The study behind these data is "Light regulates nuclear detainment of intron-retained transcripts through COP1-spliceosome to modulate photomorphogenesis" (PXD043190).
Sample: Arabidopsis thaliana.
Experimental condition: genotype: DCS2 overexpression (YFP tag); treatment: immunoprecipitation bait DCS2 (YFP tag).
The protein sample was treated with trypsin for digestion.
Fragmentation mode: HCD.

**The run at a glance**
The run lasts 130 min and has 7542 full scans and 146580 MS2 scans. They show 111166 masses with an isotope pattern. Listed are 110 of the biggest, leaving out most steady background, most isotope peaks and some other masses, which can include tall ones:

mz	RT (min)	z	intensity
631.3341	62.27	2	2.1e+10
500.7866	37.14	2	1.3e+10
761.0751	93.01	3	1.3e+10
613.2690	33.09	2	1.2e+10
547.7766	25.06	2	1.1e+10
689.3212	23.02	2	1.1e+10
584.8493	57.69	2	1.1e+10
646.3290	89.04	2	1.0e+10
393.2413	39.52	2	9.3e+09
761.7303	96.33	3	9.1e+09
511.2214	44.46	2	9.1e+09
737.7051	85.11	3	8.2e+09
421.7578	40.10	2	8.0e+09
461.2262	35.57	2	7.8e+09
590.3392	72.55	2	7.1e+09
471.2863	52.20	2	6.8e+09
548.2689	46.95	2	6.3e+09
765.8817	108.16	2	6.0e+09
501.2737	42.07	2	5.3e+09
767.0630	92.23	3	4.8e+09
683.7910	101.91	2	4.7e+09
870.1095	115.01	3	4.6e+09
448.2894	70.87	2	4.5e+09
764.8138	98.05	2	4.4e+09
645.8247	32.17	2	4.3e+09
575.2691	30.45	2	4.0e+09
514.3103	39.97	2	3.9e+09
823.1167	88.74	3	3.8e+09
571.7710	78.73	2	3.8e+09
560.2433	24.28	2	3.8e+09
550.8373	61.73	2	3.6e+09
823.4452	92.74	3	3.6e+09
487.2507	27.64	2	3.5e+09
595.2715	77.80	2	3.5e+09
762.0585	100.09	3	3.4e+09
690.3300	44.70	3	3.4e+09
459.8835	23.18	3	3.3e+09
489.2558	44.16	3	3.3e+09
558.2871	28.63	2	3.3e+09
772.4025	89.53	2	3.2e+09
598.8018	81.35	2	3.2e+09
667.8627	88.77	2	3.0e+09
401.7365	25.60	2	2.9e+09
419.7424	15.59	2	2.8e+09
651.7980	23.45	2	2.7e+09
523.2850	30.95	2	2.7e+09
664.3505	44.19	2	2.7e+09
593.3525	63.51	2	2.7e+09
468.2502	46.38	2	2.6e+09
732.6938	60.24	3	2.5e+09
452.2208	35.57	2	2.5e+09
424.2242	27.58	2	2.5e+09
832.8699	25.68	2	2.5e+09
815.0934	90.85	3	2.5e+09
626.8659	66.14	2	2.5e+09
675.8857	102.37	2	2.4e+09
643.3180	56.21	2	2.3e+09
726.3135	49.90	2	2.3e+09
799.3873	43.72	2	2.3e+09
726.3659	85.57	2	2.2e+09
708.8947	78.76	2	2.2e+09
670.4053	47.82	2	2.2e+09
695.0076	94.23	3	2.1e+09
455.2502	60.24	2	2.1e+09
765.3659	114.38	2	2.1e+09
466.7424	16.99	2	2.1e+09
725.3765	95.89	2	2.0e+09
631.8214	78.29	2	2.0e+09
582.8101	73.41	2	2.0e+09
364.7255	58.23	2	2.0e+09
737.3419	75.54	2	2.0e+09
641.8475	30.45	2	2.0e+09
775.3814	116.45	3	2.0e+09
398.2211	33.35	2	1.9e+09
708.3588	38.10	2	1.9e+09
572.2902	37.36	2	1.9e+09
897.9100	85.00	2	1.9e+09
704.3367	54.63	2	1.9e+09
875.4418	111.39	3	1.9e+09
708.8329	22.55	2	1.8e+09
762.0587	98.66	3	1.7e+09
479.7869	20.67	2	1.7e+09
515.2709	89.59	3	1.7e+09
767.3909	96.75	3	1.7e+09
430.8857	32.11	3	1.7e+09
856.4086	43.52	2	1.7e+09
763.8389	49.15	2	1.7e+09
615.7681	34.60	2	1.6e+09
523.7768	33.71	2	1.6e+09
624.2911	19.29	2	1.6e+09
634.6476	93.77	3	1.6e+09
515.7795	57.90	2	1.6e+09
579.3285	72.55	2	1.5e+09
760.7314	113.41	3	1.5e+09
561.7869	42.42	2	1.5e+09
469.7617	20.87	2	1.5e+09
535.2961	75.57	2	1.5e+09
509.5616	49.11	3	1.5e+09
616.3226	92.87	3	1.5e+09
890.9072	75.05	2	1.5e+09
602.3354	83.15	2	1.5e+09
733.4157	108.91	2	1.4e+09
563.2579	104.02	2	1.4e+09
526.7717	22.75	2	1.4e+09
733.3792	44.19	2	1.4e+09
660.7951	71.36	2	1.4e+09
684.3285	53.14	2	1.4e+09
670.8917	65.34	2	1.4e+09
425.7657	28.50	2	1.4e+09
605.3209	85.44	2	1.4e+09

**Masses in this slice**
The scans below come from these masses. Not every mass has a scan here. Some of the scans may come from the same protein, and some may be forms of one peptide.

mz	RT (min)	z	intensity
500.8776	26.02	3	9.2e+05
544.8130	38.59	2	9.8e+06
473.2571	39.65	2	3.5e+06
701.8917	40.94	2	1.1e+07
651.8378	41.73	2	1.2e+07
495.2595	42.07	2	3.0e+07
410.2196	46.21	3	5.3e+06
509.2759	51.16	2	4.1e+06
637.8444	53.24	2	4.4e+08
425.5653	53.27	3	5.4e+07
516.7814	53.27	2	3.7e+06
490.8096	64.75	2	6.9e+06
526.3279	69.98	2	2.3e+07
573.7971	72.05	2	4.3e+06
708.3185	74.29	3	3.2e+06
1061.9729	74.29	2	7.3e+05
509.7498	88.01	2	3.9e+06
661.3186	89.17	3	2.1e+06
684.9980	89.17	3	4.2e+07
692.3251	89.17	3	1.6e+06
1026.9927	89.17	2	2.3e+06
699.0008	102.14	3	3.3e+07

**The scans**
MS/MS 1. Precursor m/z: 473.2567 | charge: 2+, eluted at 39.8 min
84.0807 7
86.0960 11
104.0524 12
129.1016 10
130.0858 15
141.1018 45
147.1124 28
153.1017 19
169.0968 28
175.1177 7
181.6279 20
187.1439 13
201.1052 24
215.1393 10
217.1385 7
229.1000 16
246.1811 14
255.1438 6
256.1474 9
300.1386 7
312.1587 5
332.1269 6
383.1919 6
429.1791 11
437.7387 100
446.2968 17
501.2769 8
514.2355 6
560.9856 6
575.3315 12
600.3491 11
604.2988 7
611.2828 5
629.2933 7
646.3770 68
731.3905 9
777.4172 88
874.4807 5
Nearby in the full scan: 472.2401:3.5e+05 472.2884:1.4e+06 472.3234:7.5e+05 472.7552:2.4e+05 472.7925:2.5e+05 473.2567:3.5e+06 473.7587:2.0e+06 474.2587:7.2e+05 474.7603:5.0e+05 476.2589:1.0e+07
Peaks accounted for: 437.74 y8^2; 777.42 y7; 646.38 y6; 141.10 a2; 169.10 b2; 147.11 y1; 201.11 int PM-CO; 446.30 y4; 229.10 int PM; 130.09 y1-NH3; 246.18 y2; 104.05 immonium M; 429.18 int PMAE; 86.10 immonium L/I; 129.10 y1-H2O; 215.14 y4-NH3^2; 84.08 immonium K-NH3; 300.14 b3; 629.29 int PMAESL; 332.13 int MAE
Best hit: APMAESLVK
Posterior probability: 99%
From: NADP-dependent glyceraldehyde-3-phosphate dehydrogenase (ALDH11A3, Q1WIQ6)

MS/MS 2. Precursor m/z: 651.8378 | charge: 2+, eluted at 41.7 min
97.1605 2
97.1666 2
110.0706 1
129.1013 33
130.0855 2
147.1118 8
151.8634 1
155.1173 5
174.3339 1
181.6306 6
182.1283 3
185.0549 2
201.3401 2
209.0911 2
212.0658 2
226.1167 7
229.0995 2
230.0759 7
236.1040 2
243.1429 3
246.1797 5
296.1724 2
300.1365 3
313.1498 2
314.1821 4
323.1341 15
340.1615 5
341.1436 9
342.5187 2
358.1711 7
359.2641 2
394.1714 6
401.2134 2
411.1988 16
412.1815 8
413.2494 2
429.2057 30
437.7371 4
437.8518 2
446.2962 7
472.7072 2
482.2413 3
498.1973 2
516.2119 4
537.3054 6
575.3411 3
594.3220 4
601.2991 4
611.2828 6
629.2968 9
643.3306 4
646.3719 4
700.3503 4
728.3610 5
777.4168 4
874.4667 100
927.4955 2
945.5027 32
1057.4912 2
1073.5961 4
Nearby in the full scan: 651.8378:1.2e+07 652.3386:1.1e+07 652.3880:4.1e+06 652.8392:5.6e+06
Compared with scan 1, the neutral mass is about 357.16 Da heavier. Shared peaks include scan 1's y1, y2, y4, y6, y7 and y8^2.
Peaks accounted for: 874.47 y8; 129.10 y1-H2O; 945.50 y9; 429.21 b4; 411.20 b4-H2O; 341.14 b3-NH3; 629.30 int PMAESL; 412.18 b4-NH3; 147.11 y1; 446.30 y4; 358.17 b3; 230.08 b2; 537.31 y10^2; 246.18 y2; 340.16 b3-H2O; 314.18 int NKA; 643.33 prec-NH3^2; 777.42 y7; 516.21 int PMAES; 1073.60 y10; 646.37 y6; 594.32 y11^2; 437.74 y8^2; 243.14 int NK; 300.14 int APM; 575.34 y5; 1057.49 b10; 130.09 y1-NH3; 927.50 y9-H2O; 472.71 b9^2; 359.26 y3; 401.21 a4; 212.07 b2-H2O; 229.10 int PM
Best hit: DNKAPMAESLVK
Posterior probability: 99%
From: NADP-dependent glyceraldehyde-3-phosphate dehydrogenase (ALDH11A3, Q1WIQ6)

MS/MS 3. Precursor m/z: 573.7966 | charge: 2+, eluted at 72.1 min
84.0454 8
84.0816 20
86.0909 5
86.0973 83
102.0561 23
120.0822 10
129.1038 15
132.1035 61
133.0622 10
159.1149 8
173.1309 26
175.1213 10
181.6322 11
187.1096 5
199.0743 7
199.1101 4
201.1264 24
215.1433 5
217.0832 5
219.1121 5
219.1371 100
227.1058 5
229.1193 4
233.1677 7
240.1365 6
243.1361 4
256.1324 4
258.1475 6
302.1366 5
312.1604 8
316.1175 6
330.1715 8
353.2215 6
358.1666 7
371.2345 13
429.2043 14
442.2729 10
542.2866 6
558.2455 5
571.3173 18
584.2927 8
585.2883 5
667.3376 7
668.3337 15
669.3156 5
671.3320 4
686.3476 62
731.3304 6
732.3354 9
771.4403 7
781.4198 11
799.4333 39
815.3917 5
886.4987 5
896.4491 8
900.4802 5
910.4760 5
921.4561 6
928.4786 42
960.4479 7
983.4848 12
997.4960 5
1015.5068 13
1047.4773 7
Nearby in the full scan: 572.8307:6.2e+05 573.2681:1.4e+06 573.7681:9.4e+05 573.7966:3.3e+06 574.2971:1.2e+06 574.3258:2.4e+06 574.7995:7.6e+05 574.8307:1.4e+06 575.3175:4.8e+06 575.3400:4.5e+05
Peaks accounted for: 219.14 y2; 86.10 immonium L/I; 686.35 b6; 132.10 y1; 928.48 b8; 799.43 b7; 201.13 y2-H2O; 102.06 immonium E; 84.08 immonium K-NH3; 571.32 b5; 668.33 b6-H2O; 429.20 int LAED; 371.23 b3; 1015.51 b9; 781.42 b7-H2O; 442.27 b4; 84.05 immonium E-H2O; 330.17 y3-H2O; 771.44 a7; 358.17 int EDI; 199.07 int ES-H2O; 316.12 int AED; 353.22 b3-H2O; 258.15 b2; 240.14 b2-H2O; 997.50 b9-H2O; 900.48 a8; 669.32 b6-NH3; 215.14 int EL-CO; 910.48 b8-H2O; 217.08 int ES; 243.14 int EL
Best hit: KELAEDIESL
Posterior probability: 99%
From: Protein CURVATURE THYLAKOID 1A, chloroplastic (CURT1A, O04616)

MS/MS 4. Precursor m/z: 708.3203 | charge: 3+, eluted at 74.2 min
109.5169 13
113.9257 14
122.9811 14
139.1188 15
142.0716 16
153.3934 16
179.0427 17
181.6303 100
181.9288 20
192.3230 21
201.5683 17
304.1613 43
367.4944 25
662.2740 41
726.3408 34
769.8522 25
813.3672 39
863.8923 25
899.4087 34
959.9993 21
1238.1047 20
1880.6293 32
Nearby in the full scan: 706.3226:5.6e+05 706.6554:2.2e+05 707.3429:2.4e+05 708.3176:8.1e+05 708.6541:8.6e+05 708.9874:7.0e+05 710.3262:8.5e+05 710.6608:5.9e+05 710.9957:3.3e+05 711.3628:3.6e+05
Peaks accounted for: 304.16 y2; 662.27 y6; 813.37 y15^2; 726.34 y13^2; 899.41 y17^2; 769.85 y14^2; 863.89 y16^2
Best hit: (+42.01)-ADPATSSPLLDDHVGGEDER
Posterior probability: 90%
From: Protein DETOXIFICATION 19 (DTX19, Q9LUH2)

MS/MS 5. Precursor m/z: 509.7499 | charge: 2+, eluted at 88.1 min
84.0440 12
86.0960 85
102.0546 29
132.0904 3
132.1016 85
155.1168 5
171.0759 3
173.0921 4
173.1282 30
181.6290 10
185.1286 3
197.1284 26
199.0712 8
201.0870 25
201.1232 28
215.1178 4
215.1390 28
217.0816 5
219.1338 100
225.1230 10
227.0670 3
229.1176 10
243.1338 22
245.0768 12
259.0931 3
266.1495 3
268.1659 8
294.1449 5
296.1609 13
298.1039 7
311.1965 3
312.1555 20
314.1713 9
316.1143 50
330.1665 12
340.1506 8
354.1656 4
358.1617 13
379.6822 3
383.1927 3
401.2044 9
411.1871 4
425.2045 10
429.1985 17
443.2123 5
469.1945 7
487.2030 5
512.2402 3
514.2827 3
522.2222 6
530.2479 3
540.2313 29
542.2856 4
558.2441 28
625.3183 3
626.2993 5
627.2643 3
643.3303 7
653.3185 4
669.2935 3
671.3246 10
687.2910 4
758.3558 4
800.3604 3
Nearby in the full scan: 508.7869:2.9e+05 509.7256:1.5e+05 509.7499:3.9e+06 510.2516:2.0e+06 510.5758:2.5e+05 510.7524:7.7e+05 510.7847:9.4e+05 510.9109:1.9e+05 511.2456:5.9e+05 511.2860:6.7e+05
Relative to scan 3, the neutral mass is about 128.09 Da lighter. Recurring here: scan 3's y1 and y2. Moved by the same mass: scan 3's b3 to 243.13 (b2 here), b4 to 314.17 (b3 here), b5 to 443.21 (b4 here), b6 to 558.24 (b5 here), b7 to 671.32 (b6 here).
Peaks accounted for: 219.13 y2; 132.10 y1; 86.10 immonium L/I; 316.11 int AED; 540.23 b5-H2O; 102.05 a1; 215.14 a2; 558.24 b5; 201.12 y2-H2O; 201.09 int AE; 243.13 b2; 429.20 int LAED; 296.16 b3-H2O; 358.16 int EDI; 330.17 y3-H2O; 245.08 int ED; 84.04 immonium E-H2O; 229.12 int DI; 425.20 b4-H2O; 671.32 b6; 225.12 b2-H2O; 314.17 b3; 199.07 int ES-H2O; 340.15 int EDI-H2O; 643.33 a6; 298.10 int AED-H2O; 487.20 int EDIE; 217.08 int ES; 443.21 b4; 173.09 int AE-CO; 653.32 b6-H2O; 758.36 y7-H2O; 185.13 int LA; 530.25 a5; 800.36 b7; 227.07 int ED-H2O
Best hit: ELAEDIESL
Posterior probability: 99%
From: Protein CURVATURE THYLAKOID 1A, chloroplastic (CURT1A, O04616)

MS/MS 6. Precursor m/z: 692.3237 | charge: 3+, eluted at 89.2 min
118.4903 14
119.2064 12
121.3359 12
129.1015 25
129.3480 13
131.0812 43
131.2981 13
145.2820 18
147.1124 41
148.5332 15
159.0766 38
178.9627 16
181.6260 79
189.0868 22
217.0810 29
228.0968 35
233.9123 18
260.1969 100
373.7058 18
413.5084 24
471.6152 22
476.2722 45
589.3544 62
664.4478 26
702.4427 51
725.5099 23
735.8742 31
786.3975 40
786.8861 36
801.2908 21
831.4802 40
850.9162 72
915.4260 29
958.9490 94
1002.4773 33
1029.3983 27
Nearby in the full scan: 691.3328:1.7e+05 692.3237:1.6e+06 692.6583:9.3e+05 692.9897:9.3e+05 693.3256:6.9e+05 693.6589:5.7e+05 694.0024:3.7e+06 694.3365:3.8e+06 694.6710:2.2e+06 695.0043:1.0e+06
Peaks accounted for: 260.20 y2; 958.95 y17^2; 850.92 y15^2; 589.35 y5; 702.44 y6; 476.27 y4; 131.08 a2; 147.11 y1; 786.40 y14^2; 831.48 y7; 159.08 b2; 228.10 b3-H2O; 1002.48 y18^2; 735.87 y13^2; 915.43 y16^2; 217.08 int SE; 1029.40 b10; 129.10 y1-H2O; 189.09 int TS
Best hit: ASSEETSSIDTNELITDLK with a sodium ion in place of a proton (+21.982 Da); the site is not settled
Posterior probability: 90%
From: Protein CURVATURE THYLAKOID 1A, chloroplastic (CURT1A, O04616)

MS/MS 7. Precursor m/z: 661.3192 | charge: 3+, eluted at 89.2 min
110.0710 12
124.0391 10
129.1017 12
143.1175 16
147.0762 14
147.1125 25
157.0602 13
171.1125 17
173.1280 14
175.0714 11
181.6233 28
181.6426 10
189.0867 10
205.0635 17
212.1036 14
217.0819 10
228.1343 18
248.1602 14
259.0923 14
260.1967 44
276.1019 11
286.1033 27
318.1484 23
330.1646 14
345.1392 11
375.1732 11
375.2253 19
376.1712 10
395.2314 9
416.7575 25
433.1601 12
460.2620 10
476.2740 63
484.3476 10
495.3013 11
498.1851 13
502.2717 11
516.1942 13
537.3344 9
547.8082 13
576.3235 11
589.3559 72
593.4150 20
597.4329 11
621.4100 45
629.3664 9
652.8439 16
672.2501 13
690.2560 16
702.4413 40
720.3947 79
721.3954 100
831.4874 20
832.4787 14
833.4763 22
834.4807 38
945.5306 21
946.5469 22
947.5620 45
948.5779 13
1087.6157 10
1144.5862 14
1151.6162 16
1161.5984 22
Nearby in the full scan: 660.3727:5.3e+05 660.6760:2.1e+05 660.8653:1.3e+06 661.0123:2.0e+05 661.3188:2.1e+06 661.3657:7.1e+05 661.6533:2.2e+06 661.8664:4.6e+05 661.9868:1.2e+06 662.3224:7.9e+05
Compared with scan 6, this peptide measures about 93.01 Da lighter. The two peak together, so the shorter may have broken off the longer in the ion source. The peaks in common include that scan's y1, y2, y4, y5, y6 and y7.
Peaks accounted for: 589.36 y5; 476.27 y4; 260.20 y2; 702.44 y6; 286.10 b3-H2O; 147.11 y1; 1161.60 y10; 945.53 y8; 831.49 y7; 375.23 y3; 690.26 b7-H2O; 1144.59 y10-NH3; 147.08 a2; 330.16 int IDT; 157.06 b2-H2O; 516.19 b5-H2O; 433.16 b4; 129.10 y1-H2O; 175.07 b2; 345.14 int TNE
Best hit: SSEETSSIDTNELITDLK
Posterior probability: 99%
From: Protein CURVATURE THYLAKOID 1A, chloroplastic (CURT1A, O04616)

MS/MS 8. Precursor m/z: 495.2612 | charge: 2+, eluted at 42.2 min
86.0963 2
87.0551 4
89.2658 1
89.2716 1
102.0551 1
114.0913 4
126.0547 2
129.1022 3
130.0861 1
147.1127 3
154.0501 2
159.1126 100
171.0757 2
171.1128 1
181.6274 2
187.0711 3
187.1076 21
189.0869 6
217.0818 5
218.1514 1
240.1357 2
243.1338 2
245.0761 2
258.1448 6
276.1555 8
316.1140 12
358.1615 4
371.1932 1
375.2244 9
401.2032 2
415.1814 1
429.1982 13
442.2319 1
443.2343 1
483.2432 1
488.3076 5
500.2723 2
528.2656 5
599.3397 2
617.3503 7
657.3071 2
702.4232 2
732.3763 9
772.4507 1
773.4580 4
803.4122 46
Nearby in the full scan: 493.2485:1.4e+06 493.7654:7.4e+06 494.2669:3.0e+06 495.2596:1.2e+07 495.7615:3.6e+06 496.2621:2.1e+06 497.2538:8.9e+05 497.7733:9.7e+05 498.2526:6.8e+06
Peaks accounted for: 159.11 a2; 803.41 y7; 187.11 b2; 429.20 int ADEL; 316.11 int ADE; 375.22 y3; 732.38 y6; 276.16 y2; 617.35 y5; 258.14 b3; 488.31 y4; 217.08 int DE-CO; 358.16 int DEL; 147.11 y1; 187.07 int AD; 129.10 y1-H2O; 245.08 int DE; 243.13 int EL; 86.10 immonium L/I; 599.34 y5-H2O; 240.14 b3-H2O; 130.09 y1-NH3; 443.23 y8-NH3^2; 415.18 int VADE; 102.06 immonium E; 171.11 int VA
Best hit: SVADELVEK
Posterior probability: 99%
From: NADP-dependent glyceraldehyde-3-phosphate dehydrogenase (ALDH11A3, Q1WIQ6)

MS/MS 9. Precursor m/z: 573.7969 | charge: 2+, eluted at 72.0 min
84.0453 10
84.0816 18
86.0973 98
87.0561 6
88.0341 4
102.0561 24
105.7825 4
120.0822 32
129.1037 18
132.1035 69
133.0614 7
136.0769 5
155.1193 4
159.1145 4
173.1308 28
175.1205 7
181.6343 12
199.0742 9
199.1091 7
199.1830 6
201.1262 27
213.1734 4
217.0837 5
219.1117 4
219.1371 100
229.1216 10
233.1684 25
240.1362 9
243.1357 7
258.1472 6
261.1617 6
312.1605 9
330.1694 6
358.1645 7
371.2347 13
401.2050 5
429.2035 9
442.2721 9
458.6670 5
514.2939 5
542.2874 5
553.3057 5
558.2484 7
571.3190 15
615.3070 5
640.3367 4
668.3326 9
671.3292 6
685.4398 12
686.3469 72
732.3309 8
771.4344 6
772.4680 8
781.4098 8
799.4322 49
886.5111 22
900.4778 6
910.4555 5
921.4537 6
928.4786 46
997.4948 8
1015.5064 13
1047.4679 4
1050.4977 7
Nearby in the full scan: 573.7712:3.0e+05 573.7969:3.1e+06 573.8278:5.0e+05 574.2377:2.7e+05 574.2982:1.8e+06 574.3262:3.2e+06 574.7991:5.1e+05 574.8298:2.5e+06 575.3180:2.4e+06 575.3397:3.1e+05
Same precursor as scan 3 and at about the same time. The peaks in common include that scan's b4, b5, b6, b7, b8, b9, y1 and y2.
Peaks accounted for: 219.14 y2; 86.10 immonium L/I; 686.35 b6; 132.10 y1; 799.43 b7; 928.48 b8; 201.13 y2-H2O; 102.06 immonium E; 84.08 immonium K-NH3; 571.32 b5; 371.23 b3; 1015.51 b9; 84.05 immonium E-H2O; 229.12 int DI; 442.27 b4; 668.33 b6-H2O; 199.07 int ES-H2O; 429.20 int LAED; 240.14 b2-H2O; 997.49 b9-H2O; 243.14 int EL; 358.16 int EDI; 900.48 a8; 771.43 a7; 258.15 b2; 330.17 y3-H2O; 217.08 int ES; 910.46 b8-H2O; 553.31 b5-H2O
Best hit: KELAEDIESL
Posterior probability: 99%
From: Protein CURVATURE THYLAKOID 1A, chloroplastic (CURT1A, O04616)

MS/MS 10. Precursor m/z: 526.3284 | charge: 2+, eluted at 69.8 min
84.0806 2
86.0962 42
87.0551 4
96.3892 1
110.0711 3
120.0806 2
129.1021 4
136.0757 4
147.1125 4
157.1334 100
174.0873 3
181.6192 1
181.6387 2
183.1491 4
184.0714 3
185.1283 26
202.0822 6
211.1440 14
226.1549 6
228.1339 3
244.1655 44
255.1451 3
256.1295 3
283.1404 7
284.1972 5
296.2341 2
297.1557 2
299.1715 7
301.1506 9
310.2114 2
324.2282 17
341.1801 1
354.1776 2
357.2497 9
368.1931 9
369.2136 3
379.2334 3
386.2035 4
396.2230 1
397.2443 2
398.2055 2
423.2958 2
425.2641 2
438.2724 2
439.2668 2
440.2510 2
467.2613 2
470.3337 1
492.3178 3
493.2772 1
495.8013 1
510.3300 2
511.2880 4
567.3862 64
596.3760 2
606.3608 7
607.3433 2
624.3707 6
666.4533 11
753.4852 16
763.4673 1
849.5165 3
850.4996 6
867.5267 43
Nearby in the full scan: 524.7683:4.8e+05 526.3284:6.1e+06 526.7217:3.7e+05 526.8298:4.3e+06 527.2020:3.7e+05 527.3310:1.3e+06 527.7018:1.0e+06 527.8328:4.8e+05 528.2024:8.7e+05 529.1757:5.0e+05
Peaks accounted for: 157.13 a2; 567.39 y5; 244.17 y2; 867.53 y8; 86.10 immonium L/I; 185.13 b2; 324.23 int PLL; 753.49 y7; 211.14 int PL; 666.45 y6; 368.19 b4-H2O; 357.25 y3; 301.15 int NSV; 299.17 b3; 283.14 int NSV-H2O; 202.08 int NS; 226.15 y2-H2O; 850.50 y8-NH3; 284.20 y5^2; 87.06 immonium N; 147.11 y1; 183.15 int PL-CO; 386.20 b4; 129.10 y1-H2O; 184.07 int NS-H2O; 174.09 int NS-CO; 849.52 y8-H2O; 228.13 int IN; 467.26 b5-H2O; 423.30 int VPLL; 84.08 immonium K-NH3; 398.21 int NSVP; 425.26 y8-H2O^2; 310.21 int VPL; 397.24 int SVPL; 470.33 y4
Best hit: AINSVPLLPK
Posterior probability: 99%
From: Protein CURVATURE THYLAKOID 1A, chloroplastic (CURT1A, O04616)

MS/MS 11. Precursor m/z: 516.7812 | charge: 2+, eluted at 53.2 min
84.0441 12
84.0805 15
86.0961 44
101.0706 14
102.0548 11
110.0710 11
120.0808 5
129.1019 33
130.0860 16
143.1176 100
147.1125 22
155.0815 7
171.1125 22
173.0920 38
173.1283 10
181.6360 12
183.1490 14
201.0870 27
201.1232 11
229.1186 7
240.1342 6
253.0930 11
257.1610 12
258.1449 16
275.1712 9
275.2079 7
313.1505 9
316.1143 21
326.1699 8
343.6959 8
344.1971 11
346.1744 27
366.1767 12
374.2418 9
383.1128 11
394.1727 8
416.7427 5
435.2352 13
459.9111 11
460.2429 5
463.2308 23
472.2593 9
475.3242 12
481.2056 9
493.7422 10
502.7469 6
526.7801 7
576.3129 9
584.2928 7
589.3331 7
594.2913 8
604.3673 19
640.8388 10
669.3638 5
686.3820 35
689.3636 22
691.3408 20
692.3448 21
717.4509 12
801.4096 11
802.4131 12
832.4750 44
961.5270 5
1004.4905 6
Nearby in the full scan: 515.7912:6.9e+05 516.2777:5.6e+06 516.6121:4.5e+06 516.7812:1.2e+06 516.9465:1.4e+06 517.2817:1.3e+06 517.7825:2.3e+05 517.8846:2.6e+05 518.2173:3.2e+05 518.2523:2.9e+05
Peaks accounted for: 86.10 immonium L/I; 832.48 y7; 173.09 a2; 129.10 y1-H2O; 201.09 b2; 147.11 y1; 316.11 b3; 604.37 y5; 130.09 y1-NH3; 84.08 immonium K-NH3; 84.04 immonium E-H2O; 717.45 y6; 475.32 y4; 102.05 immonium E; 472.26 y8-H2O^2; 275.21 y2; 961.53 y8; 416.74 y7^2
Best hit: AEDIESLKK
Posterior probability: 99%
From: Protein CURVATURE THYLAKOID 1A, chloroplastic (CURT1A, O04616)

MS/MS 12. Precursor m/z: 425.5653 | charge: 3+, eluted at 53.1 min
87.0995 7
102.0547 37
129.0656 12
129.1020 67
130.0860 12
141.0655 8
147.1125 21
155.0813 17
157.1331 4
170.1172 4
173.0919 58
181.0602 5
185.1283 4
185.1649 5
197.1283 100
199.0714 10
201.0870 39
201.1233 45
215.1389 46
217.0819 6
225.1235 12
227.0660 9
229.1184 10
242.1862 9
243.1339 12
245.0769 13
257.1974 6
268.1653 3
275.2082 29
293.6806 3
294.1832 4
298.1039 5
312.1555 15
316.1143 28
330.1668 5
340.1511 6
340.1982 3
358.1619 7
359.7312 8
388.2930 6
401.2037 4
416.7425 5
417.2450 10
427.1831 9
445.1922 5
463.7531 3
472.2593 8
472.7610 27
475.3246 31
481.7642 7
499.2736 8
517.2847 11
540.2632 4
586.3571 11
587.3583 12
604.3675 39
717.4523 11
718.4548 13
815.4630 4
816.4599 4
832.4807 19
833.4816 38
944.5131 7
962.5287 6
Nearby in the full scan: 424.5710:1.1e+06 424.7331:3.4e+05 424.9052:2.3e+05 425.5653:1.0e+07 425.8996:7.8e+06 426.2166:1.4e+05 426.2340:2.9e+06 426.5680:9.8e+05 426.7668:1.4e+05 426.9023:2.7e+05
Against scan 11, the neutral mass is about 242.13 Da heavier. The peaks in common include scan 11's y1, y2, y4, y5, y6, y7 and y7^2.
Peaks accounted for: 129.10 y1-H2O; 215.14 a2; 604.37 y5; 102.05 a1; 475.32 y4; 275.21 y2; 316.11 int AED; 147.11 y1; 832.48 y7; 312.16 int IES-H2O; 243.13 b2; 130.09 y1-NH3; 225.12 b2-H2O; 717.45 y6; 586.36 y5-H2O; 472.26 y8-H2O^2; 358.16 int EDI; 257.20 y2-H2O; 340.15 int EDI-H2O; 388.29 y3; 330.17 int IES; 416.74 y7^2; 298.10 int AED-H2O; 445.19 int DIES; 293.68 y5-H2O^2
Best hit: ELAEDIESLKK
Posterior probability: 99%
From: Protein CURVATURE THYLAKOID 1A, chloroplastic (CURT1A, O04616)

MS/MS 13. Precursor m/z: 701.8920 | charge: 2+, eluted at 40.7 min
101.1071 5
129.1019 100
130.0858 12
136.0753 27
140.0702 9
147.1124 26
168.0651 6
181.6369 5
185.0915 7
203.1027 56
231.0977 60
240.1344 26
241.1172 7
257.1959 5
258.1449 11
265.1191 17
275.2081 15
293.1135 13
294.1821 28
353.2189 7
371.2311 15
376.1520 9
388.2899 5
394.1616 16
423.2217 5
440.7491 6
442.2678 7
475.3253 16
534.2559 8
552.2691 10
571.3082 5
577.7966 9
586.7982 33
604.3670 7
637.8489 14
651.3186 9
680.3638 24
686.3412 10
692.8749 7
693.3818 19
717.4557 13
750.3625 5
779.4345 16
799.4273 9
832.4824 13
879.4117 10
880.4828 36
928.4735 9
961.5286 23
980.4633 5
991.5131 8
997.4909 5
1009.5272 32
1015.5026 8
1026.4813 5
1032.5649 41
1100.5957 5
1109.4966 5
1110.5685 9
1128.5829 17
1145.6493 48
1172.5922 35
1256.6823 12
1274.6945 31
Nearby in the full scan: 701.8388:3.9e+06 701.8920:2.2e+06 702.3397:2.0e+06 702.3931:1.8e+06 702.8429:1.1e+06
Relative to scan 12, the neutral mass is about 128.10 Da heavier. Shared peaks include scan 12's y1, y2, y3, y4, y5, y6 and y7. Moved by the same mass: scan 12's b2 to 371.23 (b3 here).
Peaks accounted for: 129.10 y1-H2O; 1145.65 y10; 1032.56 y9; 1274.69 y11; 240.13 b2-H2O; 147.11 y1; 961.53 y8; 693.38 prec-NH3^2; 1128.58 b10; 475.33 y4; 275.21 y2; 371.23 b3; 637.85 y11^2; 717.46 y6; 832.48 y7; 1256.68 b11; 130.09 y1-NH3; 258.14 b2; 686.34 b6; 1110.57 b10-H2O; 799.43 b7; 928.47 b8; 1015.50 b9; 353.22 b3-H2O; 241.12 b2-NH3; 604.37 y5; 442.27 b4; 388.29 y3; 997.49 b9-H2O; 101.11 a1; 571.31 b5; 1100.60 a10
Best hit: KELAEDIESLKK
Posterior probability: 99%
From: Protein CURVATURE THYLAKOID 1A, chloroplastic (CURT1A, O04616)
Another precursor seems to contribute: TEYETVKEEFK (2+), giving 231.10 b2; 294.18 y2; 394.16 b3; 552.27 y4; 680.36 y5; 779.43 y6; 880.48 y7; 980.46 b8; 1009.53 y8; 1172.59 y9

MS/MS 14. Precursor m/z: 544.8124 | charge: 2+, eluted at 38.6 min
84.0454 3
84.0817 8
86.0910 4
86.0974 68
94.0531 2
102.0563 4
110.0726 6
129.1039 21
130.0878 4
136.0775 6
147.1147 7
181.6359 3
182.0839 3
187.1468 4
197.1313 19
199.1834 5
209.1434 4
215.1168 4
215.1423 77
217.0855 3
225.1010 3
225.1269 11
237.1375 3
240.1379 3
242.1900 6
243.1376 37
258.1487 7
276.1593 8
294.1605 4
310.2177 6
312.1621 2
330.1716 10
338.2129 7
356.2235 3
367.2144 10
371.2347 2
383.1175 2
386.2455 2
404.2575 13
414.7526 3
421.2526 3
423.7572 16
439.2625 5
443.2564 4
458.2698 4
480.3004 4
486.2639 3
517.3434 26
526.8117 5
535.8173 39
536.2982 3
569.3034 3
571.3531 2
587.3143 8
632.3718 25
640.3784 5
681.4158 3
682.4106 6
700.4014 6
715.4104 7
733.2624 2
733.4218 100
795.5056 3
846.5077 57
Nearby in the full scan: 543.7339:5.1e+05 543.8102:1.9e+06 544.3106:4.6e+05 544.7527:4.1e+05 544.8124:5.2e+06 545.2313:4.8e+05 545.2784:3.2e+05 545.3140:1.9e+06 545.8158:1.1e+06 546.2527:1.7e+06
Peaks accounted for: 733.42 y6; 215.14 a2; 86.10 immonium L/I; 846.51 y7; 535.82 prec-H2O^2; 243.14 b2; 517.34 y4; 632.37 y5; 129.10 y1-H2O; 423.76 y7^2; 404.26 y3; 225.13 b2-H2O; 367.21 y6^2; 330.17 int ITD; 276.16 y2; 84.08 immonium K-NH3; 147.11 y1; 338.21 b3-H2O; 715.41 y6-H2O; 258.15 y2-H2O; 242.19 int LK; 439.26 b4-H2O; 130.09 y1-NH3; 443.26 int LITD; 480.30 y8^2; 458.27 int TDLK; 102.06 a1; 84.05 immonium E-H2O; 414.75 y7-H2O^2; 356.22 b3; 486.26 int DLKE; 217.09 int TD; 312.16 int ITD-H2O; 371.23 int LKE; 386.25 y3-H2O
Best hit: ELITDLKEK
Posterior probability: 99%
From: Protein CURVATURE THYLAKOID 1A, chloroplastic (CURT1A, O04616)

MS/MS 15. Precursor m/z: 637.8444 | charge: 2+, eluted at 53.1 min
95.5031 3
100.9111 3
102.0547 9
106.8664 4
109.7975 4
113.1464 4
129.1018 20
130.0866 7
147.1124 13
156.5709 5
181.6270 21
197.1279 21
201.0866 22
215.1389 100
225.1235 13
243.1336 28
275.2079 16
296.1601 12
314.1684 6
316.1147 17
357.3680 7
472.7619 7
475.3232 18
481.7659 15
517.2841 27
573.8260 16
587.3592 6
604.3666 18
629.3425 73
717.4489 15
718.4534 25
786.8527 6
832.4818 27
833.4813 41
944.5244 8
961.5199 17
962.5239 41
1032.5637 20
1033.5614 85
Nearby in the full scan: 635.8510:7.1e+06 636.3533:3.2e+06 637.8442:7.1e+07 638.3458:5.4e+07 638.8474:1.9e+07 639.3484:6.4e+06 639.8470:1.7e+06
Same neutral mass as scan 12, at another charge and at about the same time. Recurring here: scan 12's b2, y1, y2, y4, y5, y6 and y7.
Peaks accounted for: 215.14 a2; 243.13 b2; 832.48 y7; 201.09 int AE; 1032.56 y9; 129.10 y1-H2O; 604.37 y5; 475.32 y4; 961.52 y8; 316.11 int AED; 275.21 y2; 717.45 y6; 225.12 b2-H2O; 147.11 y1; 296.16 b3-H2O; 102.05 a1; 130.09 y1-NH3; 314.17 b3
Best hit: ELAEDIESLKK
Posterior probability: 99%
From: Protein CURVATURE THYLAKOID 1A, chloroplastic (CURT1A, O04616)

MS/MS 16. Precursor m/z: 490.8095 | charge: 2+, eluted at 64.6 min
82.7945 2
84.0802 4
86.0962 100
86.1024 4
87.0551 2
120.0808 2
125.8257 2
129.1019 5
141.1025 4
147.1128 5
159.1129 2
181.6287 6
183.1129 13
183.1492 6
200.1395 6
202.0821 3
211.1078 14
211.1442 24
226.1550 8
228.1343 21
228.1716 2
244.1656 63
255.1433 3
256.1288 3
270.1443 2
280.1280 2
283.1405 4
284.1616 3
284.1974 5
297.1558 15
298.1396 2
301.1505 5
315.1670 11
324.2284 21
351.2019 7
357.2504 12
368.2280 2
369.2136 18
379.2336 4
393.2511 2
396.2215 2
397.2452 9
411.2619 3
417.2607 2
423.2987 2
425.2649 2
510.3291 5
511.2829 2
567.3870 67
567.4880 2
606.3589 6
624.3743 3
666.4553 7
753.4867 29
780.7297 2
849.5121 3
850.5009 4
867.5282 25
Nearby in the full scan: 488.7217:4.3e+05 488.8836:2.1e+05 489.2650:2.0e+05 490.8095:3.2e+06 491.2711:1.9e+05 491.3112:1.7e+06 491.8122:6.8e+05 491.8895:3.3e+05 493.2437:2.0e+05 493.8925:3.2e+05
Relative to scan 10, the neutral mass is about 71.04 Da lighter. Recurring here: scan 10's y1, y2, y3, y5, y5^2, y6, y7 and y8. Moved by the same mass: that scan's b3 to 228.13 (b2 here), b4 to 315.17 (b3 here).
Peaks accounted for: 86.10 immonium L/I; 567.39 y5; 244.17 y2; 753.49 y7; 867.53 y8; 211.14 int PL; 228.13 b2; 324.23 int PLL; 297.16 b3-H2O; 211.11 b2-NH3; 357.25 y3; 315.17 b3; 397.25 int SVPL; 226.16 y2-H2O; 666.46 y6; 183.15 int PL-CO; 606.36 b6-H2O; 200.14 a2; 147.11 y1; 129.10 y1-H2O; 301.15 int NSV; 284.20 y5^2; 283.14 int NSV-H2O; 84.08 immonium K-NH3; 850.50 y8-NH3; 849.51 y8-H2O; 284.16 int SVP; 202.08 int NS; 624.37 b6; 298.14 b3-NH3; 423.30 int VPLL; 396.22 b4-H2O; 425.26 y8-H2O^2; 87.06 immonium N; 511.28 b5
Best hit: INSVPLLPK
Posterior probability: 99%
From: Protein CURVATURE THYLAKOID 1A, chloroplastic (CURT1A, O04616)

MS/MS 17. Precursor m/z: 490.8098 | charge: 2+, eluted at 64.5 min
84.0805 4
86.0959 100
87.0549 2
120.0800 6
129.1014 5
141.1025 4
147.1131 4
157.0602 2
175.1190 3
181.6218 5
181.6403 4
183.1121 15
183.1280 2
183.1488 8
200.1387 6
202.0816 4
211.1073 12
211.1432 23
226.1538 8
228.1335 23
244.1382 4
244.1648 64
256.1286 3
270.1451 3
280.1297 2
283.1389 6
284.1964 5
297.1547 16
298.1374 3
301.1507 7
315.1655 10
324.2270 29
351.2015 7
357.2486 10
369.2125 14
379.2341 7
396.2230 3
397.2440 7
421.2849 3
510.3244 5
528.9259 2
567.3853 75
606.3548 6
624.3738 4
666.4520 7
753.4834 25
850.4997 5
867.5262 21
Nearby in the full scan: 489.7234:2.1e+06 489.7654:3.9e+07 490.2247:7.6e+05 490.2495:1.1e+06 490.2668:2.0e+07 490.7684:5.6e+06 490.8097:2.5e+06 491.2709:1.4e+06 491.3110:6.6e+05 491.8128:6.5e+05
Same precursor as scan 16 and at about the same time. The peaks in common include scan 16's y1, y2, y3, y5, y5^2, y6, y7 and y8.
Peaks accounted for: 86.10 immonium L/I; 567.39 y5; 244.16 y2; 324.23 int PLL; 753.48 y7; 228.13 b2; 211.14 int PL; 867.53 y8; 297.15 b3-H2O; 211.11 b2-NH3; 357.25 y3; 315.17 b3; 183.15 int PL-CO; 226.15 y2-H2O; 301.15 int NSV; 397.24 int SVPL; 666.45 y6; 606.35 b6-H2O; 200.14 a2; 283.14 int NSV-H2O; 129.10 y1-H2O; 850.50 y8-NH3; 284.20 y5^2; 624.37 b6; 147.11 y1; 202.08 int NS; 84.08 immonium K-NH3; 298.14 b3-NH3; 396.22 b4-H2O; 87.05 immonium N
Best hit: INSVPLLPK
Posterior probability: 99%
From: Protein CURVATURE THYLAKOID 1A, chloroplastic (CURT1A, O04616)

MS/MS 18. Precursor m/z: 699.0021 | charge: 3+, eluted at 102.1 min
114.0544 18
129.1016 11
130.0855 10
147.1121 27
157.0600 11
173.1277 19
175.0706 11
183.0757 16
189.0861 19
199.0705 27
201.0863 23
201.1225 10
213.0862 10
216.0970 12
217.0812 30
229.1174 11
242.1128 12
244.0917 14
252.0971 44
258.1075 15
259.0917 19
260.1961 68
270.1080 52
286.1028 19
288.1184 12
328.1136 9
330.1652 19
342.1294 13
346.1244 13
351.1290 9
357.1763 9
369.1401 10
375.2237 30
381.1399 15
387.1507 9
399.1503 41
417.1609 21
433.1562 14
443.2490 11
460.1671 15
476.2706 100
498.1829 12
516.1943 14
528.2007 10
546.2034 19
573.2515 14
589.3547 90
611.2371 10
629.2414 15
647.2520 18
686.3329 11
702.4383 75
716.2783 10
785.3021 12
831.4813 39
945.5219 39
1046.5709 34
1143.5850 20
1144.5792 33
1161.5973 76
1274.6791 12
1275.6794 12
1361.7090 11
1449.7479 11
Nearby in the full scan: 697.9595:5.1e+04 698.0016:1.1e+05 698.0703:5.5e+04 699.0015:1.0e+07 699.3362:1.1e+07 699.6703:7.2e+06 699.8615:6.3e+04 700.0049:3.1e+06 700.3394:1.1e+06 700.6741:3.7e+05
Against scan 6, this peptide measures about 20.04 Da heavier. Shared peaks include that scan's y1, y2, y4, y5, y6 and y7.
Peaks accounted for: 476.27 y4; 589.35 y5; 1161.60 y10; 702.44 y6; 260.20 y2; 270.11 b3-H2O; 399.15 b4-H2O; 945.52 y8; 831.48 y7; 1046.57 y9; 1144.58 y10-NH3; 375.22 y3; 217.08 int SE; 199.07 int SE-H2O; 147.11 y1; 201.09 b2; 417.16 b4; 1143.59 y10-H2O; 189.09 int TS; 173.13 int SI-CO; 546.20 b5; 330.17 int IDT; 259.09 int EE; 647.25 b6; 114.05 b1; 183.08 b2-H2O; 460.17 int DTNE; 629.24 b6-H2O; 433.16 int SSEE; 244.09 int NE; 346.12 int SEE; 1275.68 y11 13C; 216.10 int TN; 1274.68 y11; 288.12 b3; 157.06 int SS-H2O; 175.07 int SS; 1361.71 y12; 443.25 int LITD; 129.10 y1-H2O; 229.12 int ID; 130.09 y1-NH3; 716.28 b7-H2O; 201.12 int SI; 357.18 int NEL; 328.11 int SEE-H2O
Best hit: (+42.01)-ASSEETSSIDTNELITDLK
Posterior probability: 90%
From: Protein CURVATURE THYLAKOID 1A, chloroplastic (CURT1A, O04616)

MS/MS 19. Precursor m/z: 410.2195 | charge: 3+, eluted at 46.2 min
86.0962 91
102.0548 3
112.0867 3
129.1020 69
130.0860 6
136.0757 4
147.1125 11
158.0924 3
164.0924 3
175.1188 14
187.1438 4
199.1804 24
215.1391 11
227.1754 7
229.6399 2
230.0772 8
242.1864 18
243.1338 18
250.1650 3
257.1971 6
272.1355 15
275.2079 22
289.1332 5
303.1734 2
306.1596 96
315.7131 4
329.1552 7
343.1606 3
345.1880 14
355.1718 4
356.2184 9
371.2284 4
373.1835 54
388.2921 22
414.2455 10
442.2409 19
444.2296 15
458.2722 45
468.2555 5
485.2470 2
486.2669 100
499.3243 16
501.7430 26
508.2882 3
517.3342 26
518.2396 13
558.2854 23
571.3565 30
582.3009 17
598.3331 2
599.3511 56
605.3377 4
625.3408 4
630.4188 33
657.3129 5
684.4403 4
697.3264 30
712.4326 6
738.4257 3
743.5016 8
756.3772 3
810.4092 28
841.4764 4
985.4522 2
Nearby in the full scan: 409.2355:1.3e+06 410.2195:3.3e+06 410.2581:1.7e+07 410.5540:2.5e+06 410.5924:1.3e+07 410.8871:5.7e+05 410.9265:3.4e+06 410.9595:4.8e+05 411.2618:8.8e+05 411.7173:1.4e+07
Peaks accounted for: 306.16 y2; 86.10 immonium L/I; 501.74 y8^2; 199.18 a2; 558.29 y9^2; 444.23 y7^2; 175.12 y1; 518.24 y4; 227.18 b2; 657.31 y5-NH3; 468.26 int VRPD; 289.13 y2-NH3; 158.09 y1-NH3; 112.09 immonium R-NH3; 343.16 int LDN; 756.38 y6-NH3; 485.25 int DNVR; 985.45 y8-NH3
Best hit: LLDNVRPDMR
Posterior probability: 99%
From: NADP-dependent glyceraldehyde-3-phosphate dehydrogenase (ALDH11A3, Q1WIQ6)

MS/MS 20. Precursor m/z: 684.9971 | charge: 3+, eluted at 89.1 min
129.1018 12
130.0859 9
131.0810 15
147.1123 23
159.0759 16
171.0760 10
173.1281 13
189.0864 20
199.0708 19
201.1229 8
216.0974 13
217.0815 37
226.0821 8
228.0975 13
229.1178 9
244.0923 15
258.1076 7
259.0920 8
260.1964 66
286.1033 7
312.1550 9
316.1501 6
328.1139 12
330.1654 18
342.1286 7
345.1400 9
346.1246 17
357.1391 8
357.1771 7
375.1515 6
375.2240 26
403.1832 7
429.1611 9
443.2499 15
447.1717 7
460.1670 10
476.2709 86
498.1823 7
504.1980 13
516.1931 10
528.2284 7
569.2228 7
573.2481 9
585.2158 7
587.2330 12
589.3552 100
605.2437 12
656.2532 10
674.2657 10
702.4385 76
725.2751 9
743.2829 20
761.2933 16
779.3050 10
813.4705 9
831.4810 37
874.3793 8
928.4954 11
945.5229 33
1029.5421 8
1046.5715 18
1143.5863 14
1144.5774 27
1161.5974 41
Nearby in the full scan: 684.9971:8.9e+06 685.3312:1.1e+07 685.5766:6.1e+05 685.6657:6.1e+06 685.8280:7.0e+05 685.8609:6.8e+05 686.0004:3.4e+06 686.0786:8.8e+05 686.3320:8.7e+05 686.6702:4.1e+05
Compared with scan 6, the neutral mass is about 21.98 Da lighter. The peaks in common include that scan's b2, y1, y2, y4, y5, y6 and y7.
Peaks accounted for: 589.36 y5; 476.27 y4; 702.44 y6; 260.20 y2; 1161.60 y10; 217.08 int SE; 831.48 y7; 945.52 y8; 1144.58 y10-NH3; 375.22 y3; 147.11 y1; 189.09 int TS; 199.07 int SE-H2O; 1046.57 y9; 330.17 int IDT; 346.12 int SEE; 761.29 b8-H2O; 159.08 b2; 443.25 int LITD; 244.09 int NE; 131.08 a2; 1143.59 y10-H2O; 216.10 int TN; 504.20 b5; 228.10 b3-H2O; 173.13 int SI-CO; 605.24 b6; 328.11 int SEE-H2O; 129.10 y1-H2O; 587.23 b6-H2O; 928.50 y8-NH3; 674.27 b7-H2O; 171.08 int TS-H2O; 460.17 int DTNE; 779.31 b8; 130.09 y1-NH3; 345.14 int TNE; 312.16 int IDT-H2O; 229.12 int ID; 813.47 y7-H2O; 259.09 int EE; 201.12 int SI; 874.38 b9-H2O; 1029.54 y9-NH3; 226.08 int NE-H2O; 357.14 b4-H2O; 447.17 int SEET; 357.18 int NEL; 403.18 int SSID; 375.15 b4; 316.15 int SID
Best hit: ASSEETSSIDTNELITDLK
Posterior probability: 99%
From: Protein CURVATURE THYLAKOID 1A, chloroplastic (CURT1A, O04616)

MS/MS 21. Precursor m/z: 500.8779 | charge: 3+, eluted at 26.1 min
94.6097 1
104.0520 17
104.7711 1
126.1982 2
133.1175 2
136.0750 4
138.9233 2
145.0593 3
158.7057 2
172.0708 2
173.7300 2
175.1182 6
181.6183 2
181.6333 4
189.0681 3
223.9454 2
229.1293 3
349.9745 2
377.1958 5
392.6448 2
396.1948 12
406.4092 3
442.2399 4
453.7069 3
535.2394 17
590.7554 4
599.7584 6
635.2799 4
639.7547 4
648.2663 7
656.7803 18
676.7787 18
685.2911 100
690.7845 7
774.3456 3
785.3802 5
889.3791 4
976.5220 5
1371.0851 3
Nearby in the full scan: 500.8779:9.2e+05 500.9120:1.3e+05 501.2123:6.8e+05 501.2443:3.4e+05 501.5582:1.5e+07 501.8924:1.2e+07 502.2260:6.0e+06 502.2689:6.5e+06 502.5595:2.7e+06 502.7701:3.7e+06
Peaks accounted for: 685.29 y11^2; 656.78 y10^2; 676.78 y11-NH3^2; 104.05 immonium M; 535.24 y8^2; 396.19 y6^2; 648.27 y10-NH3^2; 175.12 y1; 599.76 y9^2; 377.20 y3; 590.76 y9-H2O^2; 635.28 y5; 889.38 y7-NH3; 136.08 immonium Y; 453.71 y7^2; 189.07 b2; 229.13 y2-NH3; 172.07 int GN
Best hit: MGNEYDREEMAR
Posterior probability: 99%
From: Proline-rich receptor-like protein kinase PERK1 (PERK1, Q9LV48)

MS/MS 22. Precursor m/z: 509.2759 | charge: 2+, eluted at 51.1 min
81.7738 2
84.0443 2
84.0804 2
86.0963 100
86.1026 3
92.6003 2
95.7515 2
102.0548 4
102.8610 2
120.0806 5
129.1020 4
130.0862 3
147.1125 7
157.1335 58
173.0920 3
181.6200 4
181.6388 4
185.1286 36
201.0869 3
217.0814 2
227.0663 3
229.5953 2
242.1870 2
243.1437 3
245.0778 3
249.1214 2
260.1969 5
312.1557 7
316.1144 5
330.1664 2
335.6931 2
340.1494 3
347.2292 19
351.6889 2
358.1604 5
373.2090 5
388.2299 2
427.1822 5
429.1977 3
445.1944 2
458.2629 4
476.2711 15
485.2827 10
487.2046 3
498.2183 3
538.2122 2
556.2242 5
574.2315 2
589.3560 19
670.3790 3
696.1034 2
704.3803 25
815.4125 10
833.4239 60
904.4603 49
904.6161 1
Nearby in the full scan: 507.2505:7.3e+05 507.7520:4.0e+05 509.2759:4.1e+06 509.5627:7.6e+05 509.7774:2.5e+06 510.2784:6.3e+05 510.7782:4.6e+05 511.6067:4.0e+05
Compared with scan 15, the neutral mass is about 257.14 Da lighter. Shared peaks include that scan's y1. Moved by the same mass: that scan's y5 to 347.23 (y3 here), y8 to 704.38 (y6 here).
Peaks accounted for: 86.10 immonium L/I; 833.42 y7; 157.13 a2; 904.46 y8; 185.13 b2; 704.38 y6; 589.36 y5; 347.23 y3; 476.27 y4; 815.41 y7-H2O; 147.11 y1; 312.16 int IES-H2O; 260.20 y2; 358.16 int EDI; 316.11 int AED; 458.26 y4-H2O; 129.10 y1-H2O; 102.05 immonium E; 130.09 y1-NH3; 429.20 b4; 245.08 int ED; 487.20 int EDIE; 340.15 int EDI-H2O; 201.09 int AE; 173.09 int AE-CO; 227.07 int ED-H2O; 217.08 int ES; 330.17 int IES; 445.19 int DIES; 242.19 y2-H2O; 84.08 immonium K-NH3; 84.04 immonium E-H2O
Best hit: LAEDIESLK
Posterior probability: 99%
From: Protein CURVATURE THYLAKOID 1A, chloroplastic (CURT1A, O04616)

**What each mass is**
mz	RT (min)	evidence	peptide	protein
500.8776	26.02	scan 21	MGNEYDREEMAR	PERK1
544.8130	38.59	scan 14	ELITDLKEK	CURT1A
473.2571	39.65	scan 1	APMAESLVK	ALDH11A3
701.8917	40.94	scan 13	KELAEDIESLKK	CURT1A
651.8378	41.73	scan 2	DNKAPMAESLVK	ALDH11A3
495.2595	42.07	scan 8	SVADELVEK	ALDH11A3
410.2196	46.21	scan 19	LLDNVRPDMR	ALDH11A3
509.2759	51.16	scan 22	LAEDIESLK	CURT1A
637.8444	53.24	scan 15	ELAEDIESLKK	CURT1A
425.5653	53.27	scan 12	ELAEDIESLKK	CURT1A
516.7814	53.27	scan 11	AEDIESLKK	CURT1A
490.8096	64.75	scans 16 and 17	INSVPLLPK	CURT1A
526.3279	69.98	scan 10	AINSVPLLPK	CURT1A
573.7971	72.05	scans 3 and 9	KELAEDIESL	CURT1A
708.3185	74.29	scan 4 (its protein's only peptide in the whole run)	(+42.01)-ADPATSSPLLDDHVGGEDER	DTX19 (rests on one peptide)
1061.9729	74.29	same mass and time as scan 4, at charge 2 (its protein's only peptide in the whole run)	(+42.01)-ADPATSSPLLDDHVGGEDER	DTX19 (rests on one peptide)
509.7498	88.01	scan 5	ELAEDIESL	CURT1A
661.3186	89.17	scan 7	SSEETSSIDTNELITDLK	CURT1A
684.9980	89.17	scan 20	ASSEETSSIDTNELITDLK	CURT1A
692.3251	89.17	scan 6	ASSEETSSIDTNELITDLK with a sodium ion in place of a proton (+21.982 Da) (unlocalised)	CURT1A
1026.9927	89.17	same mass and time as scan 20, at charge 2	ASSEETSSIDTNELITDLK	CURT1A
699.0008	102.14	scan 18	(+42.01)-ASSEETSSIDTNELITDLK	CURT1A

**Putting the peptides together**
- Scans 1, 2, 8 and 19: 4 peptides of NADP-dependent glyceraldehyde-3-phosphate dehydrogenase (ALDH11A3, Q1WIQ6). These scans cover residues 90-101, 309-317 and 377-386 of its 496 residues.
- Scans 3, 5, 6, 7, 9, 10, 11, 12, 13, 14, 15, 16, 17, 18, 20 and 22: 11 peptides of Protein CURVATURE THYLAKOID 1A, chloroplastic (CURT1A, O04616). These scans cover residues 63-83, 113-122 and 147-158 of its 164 residues.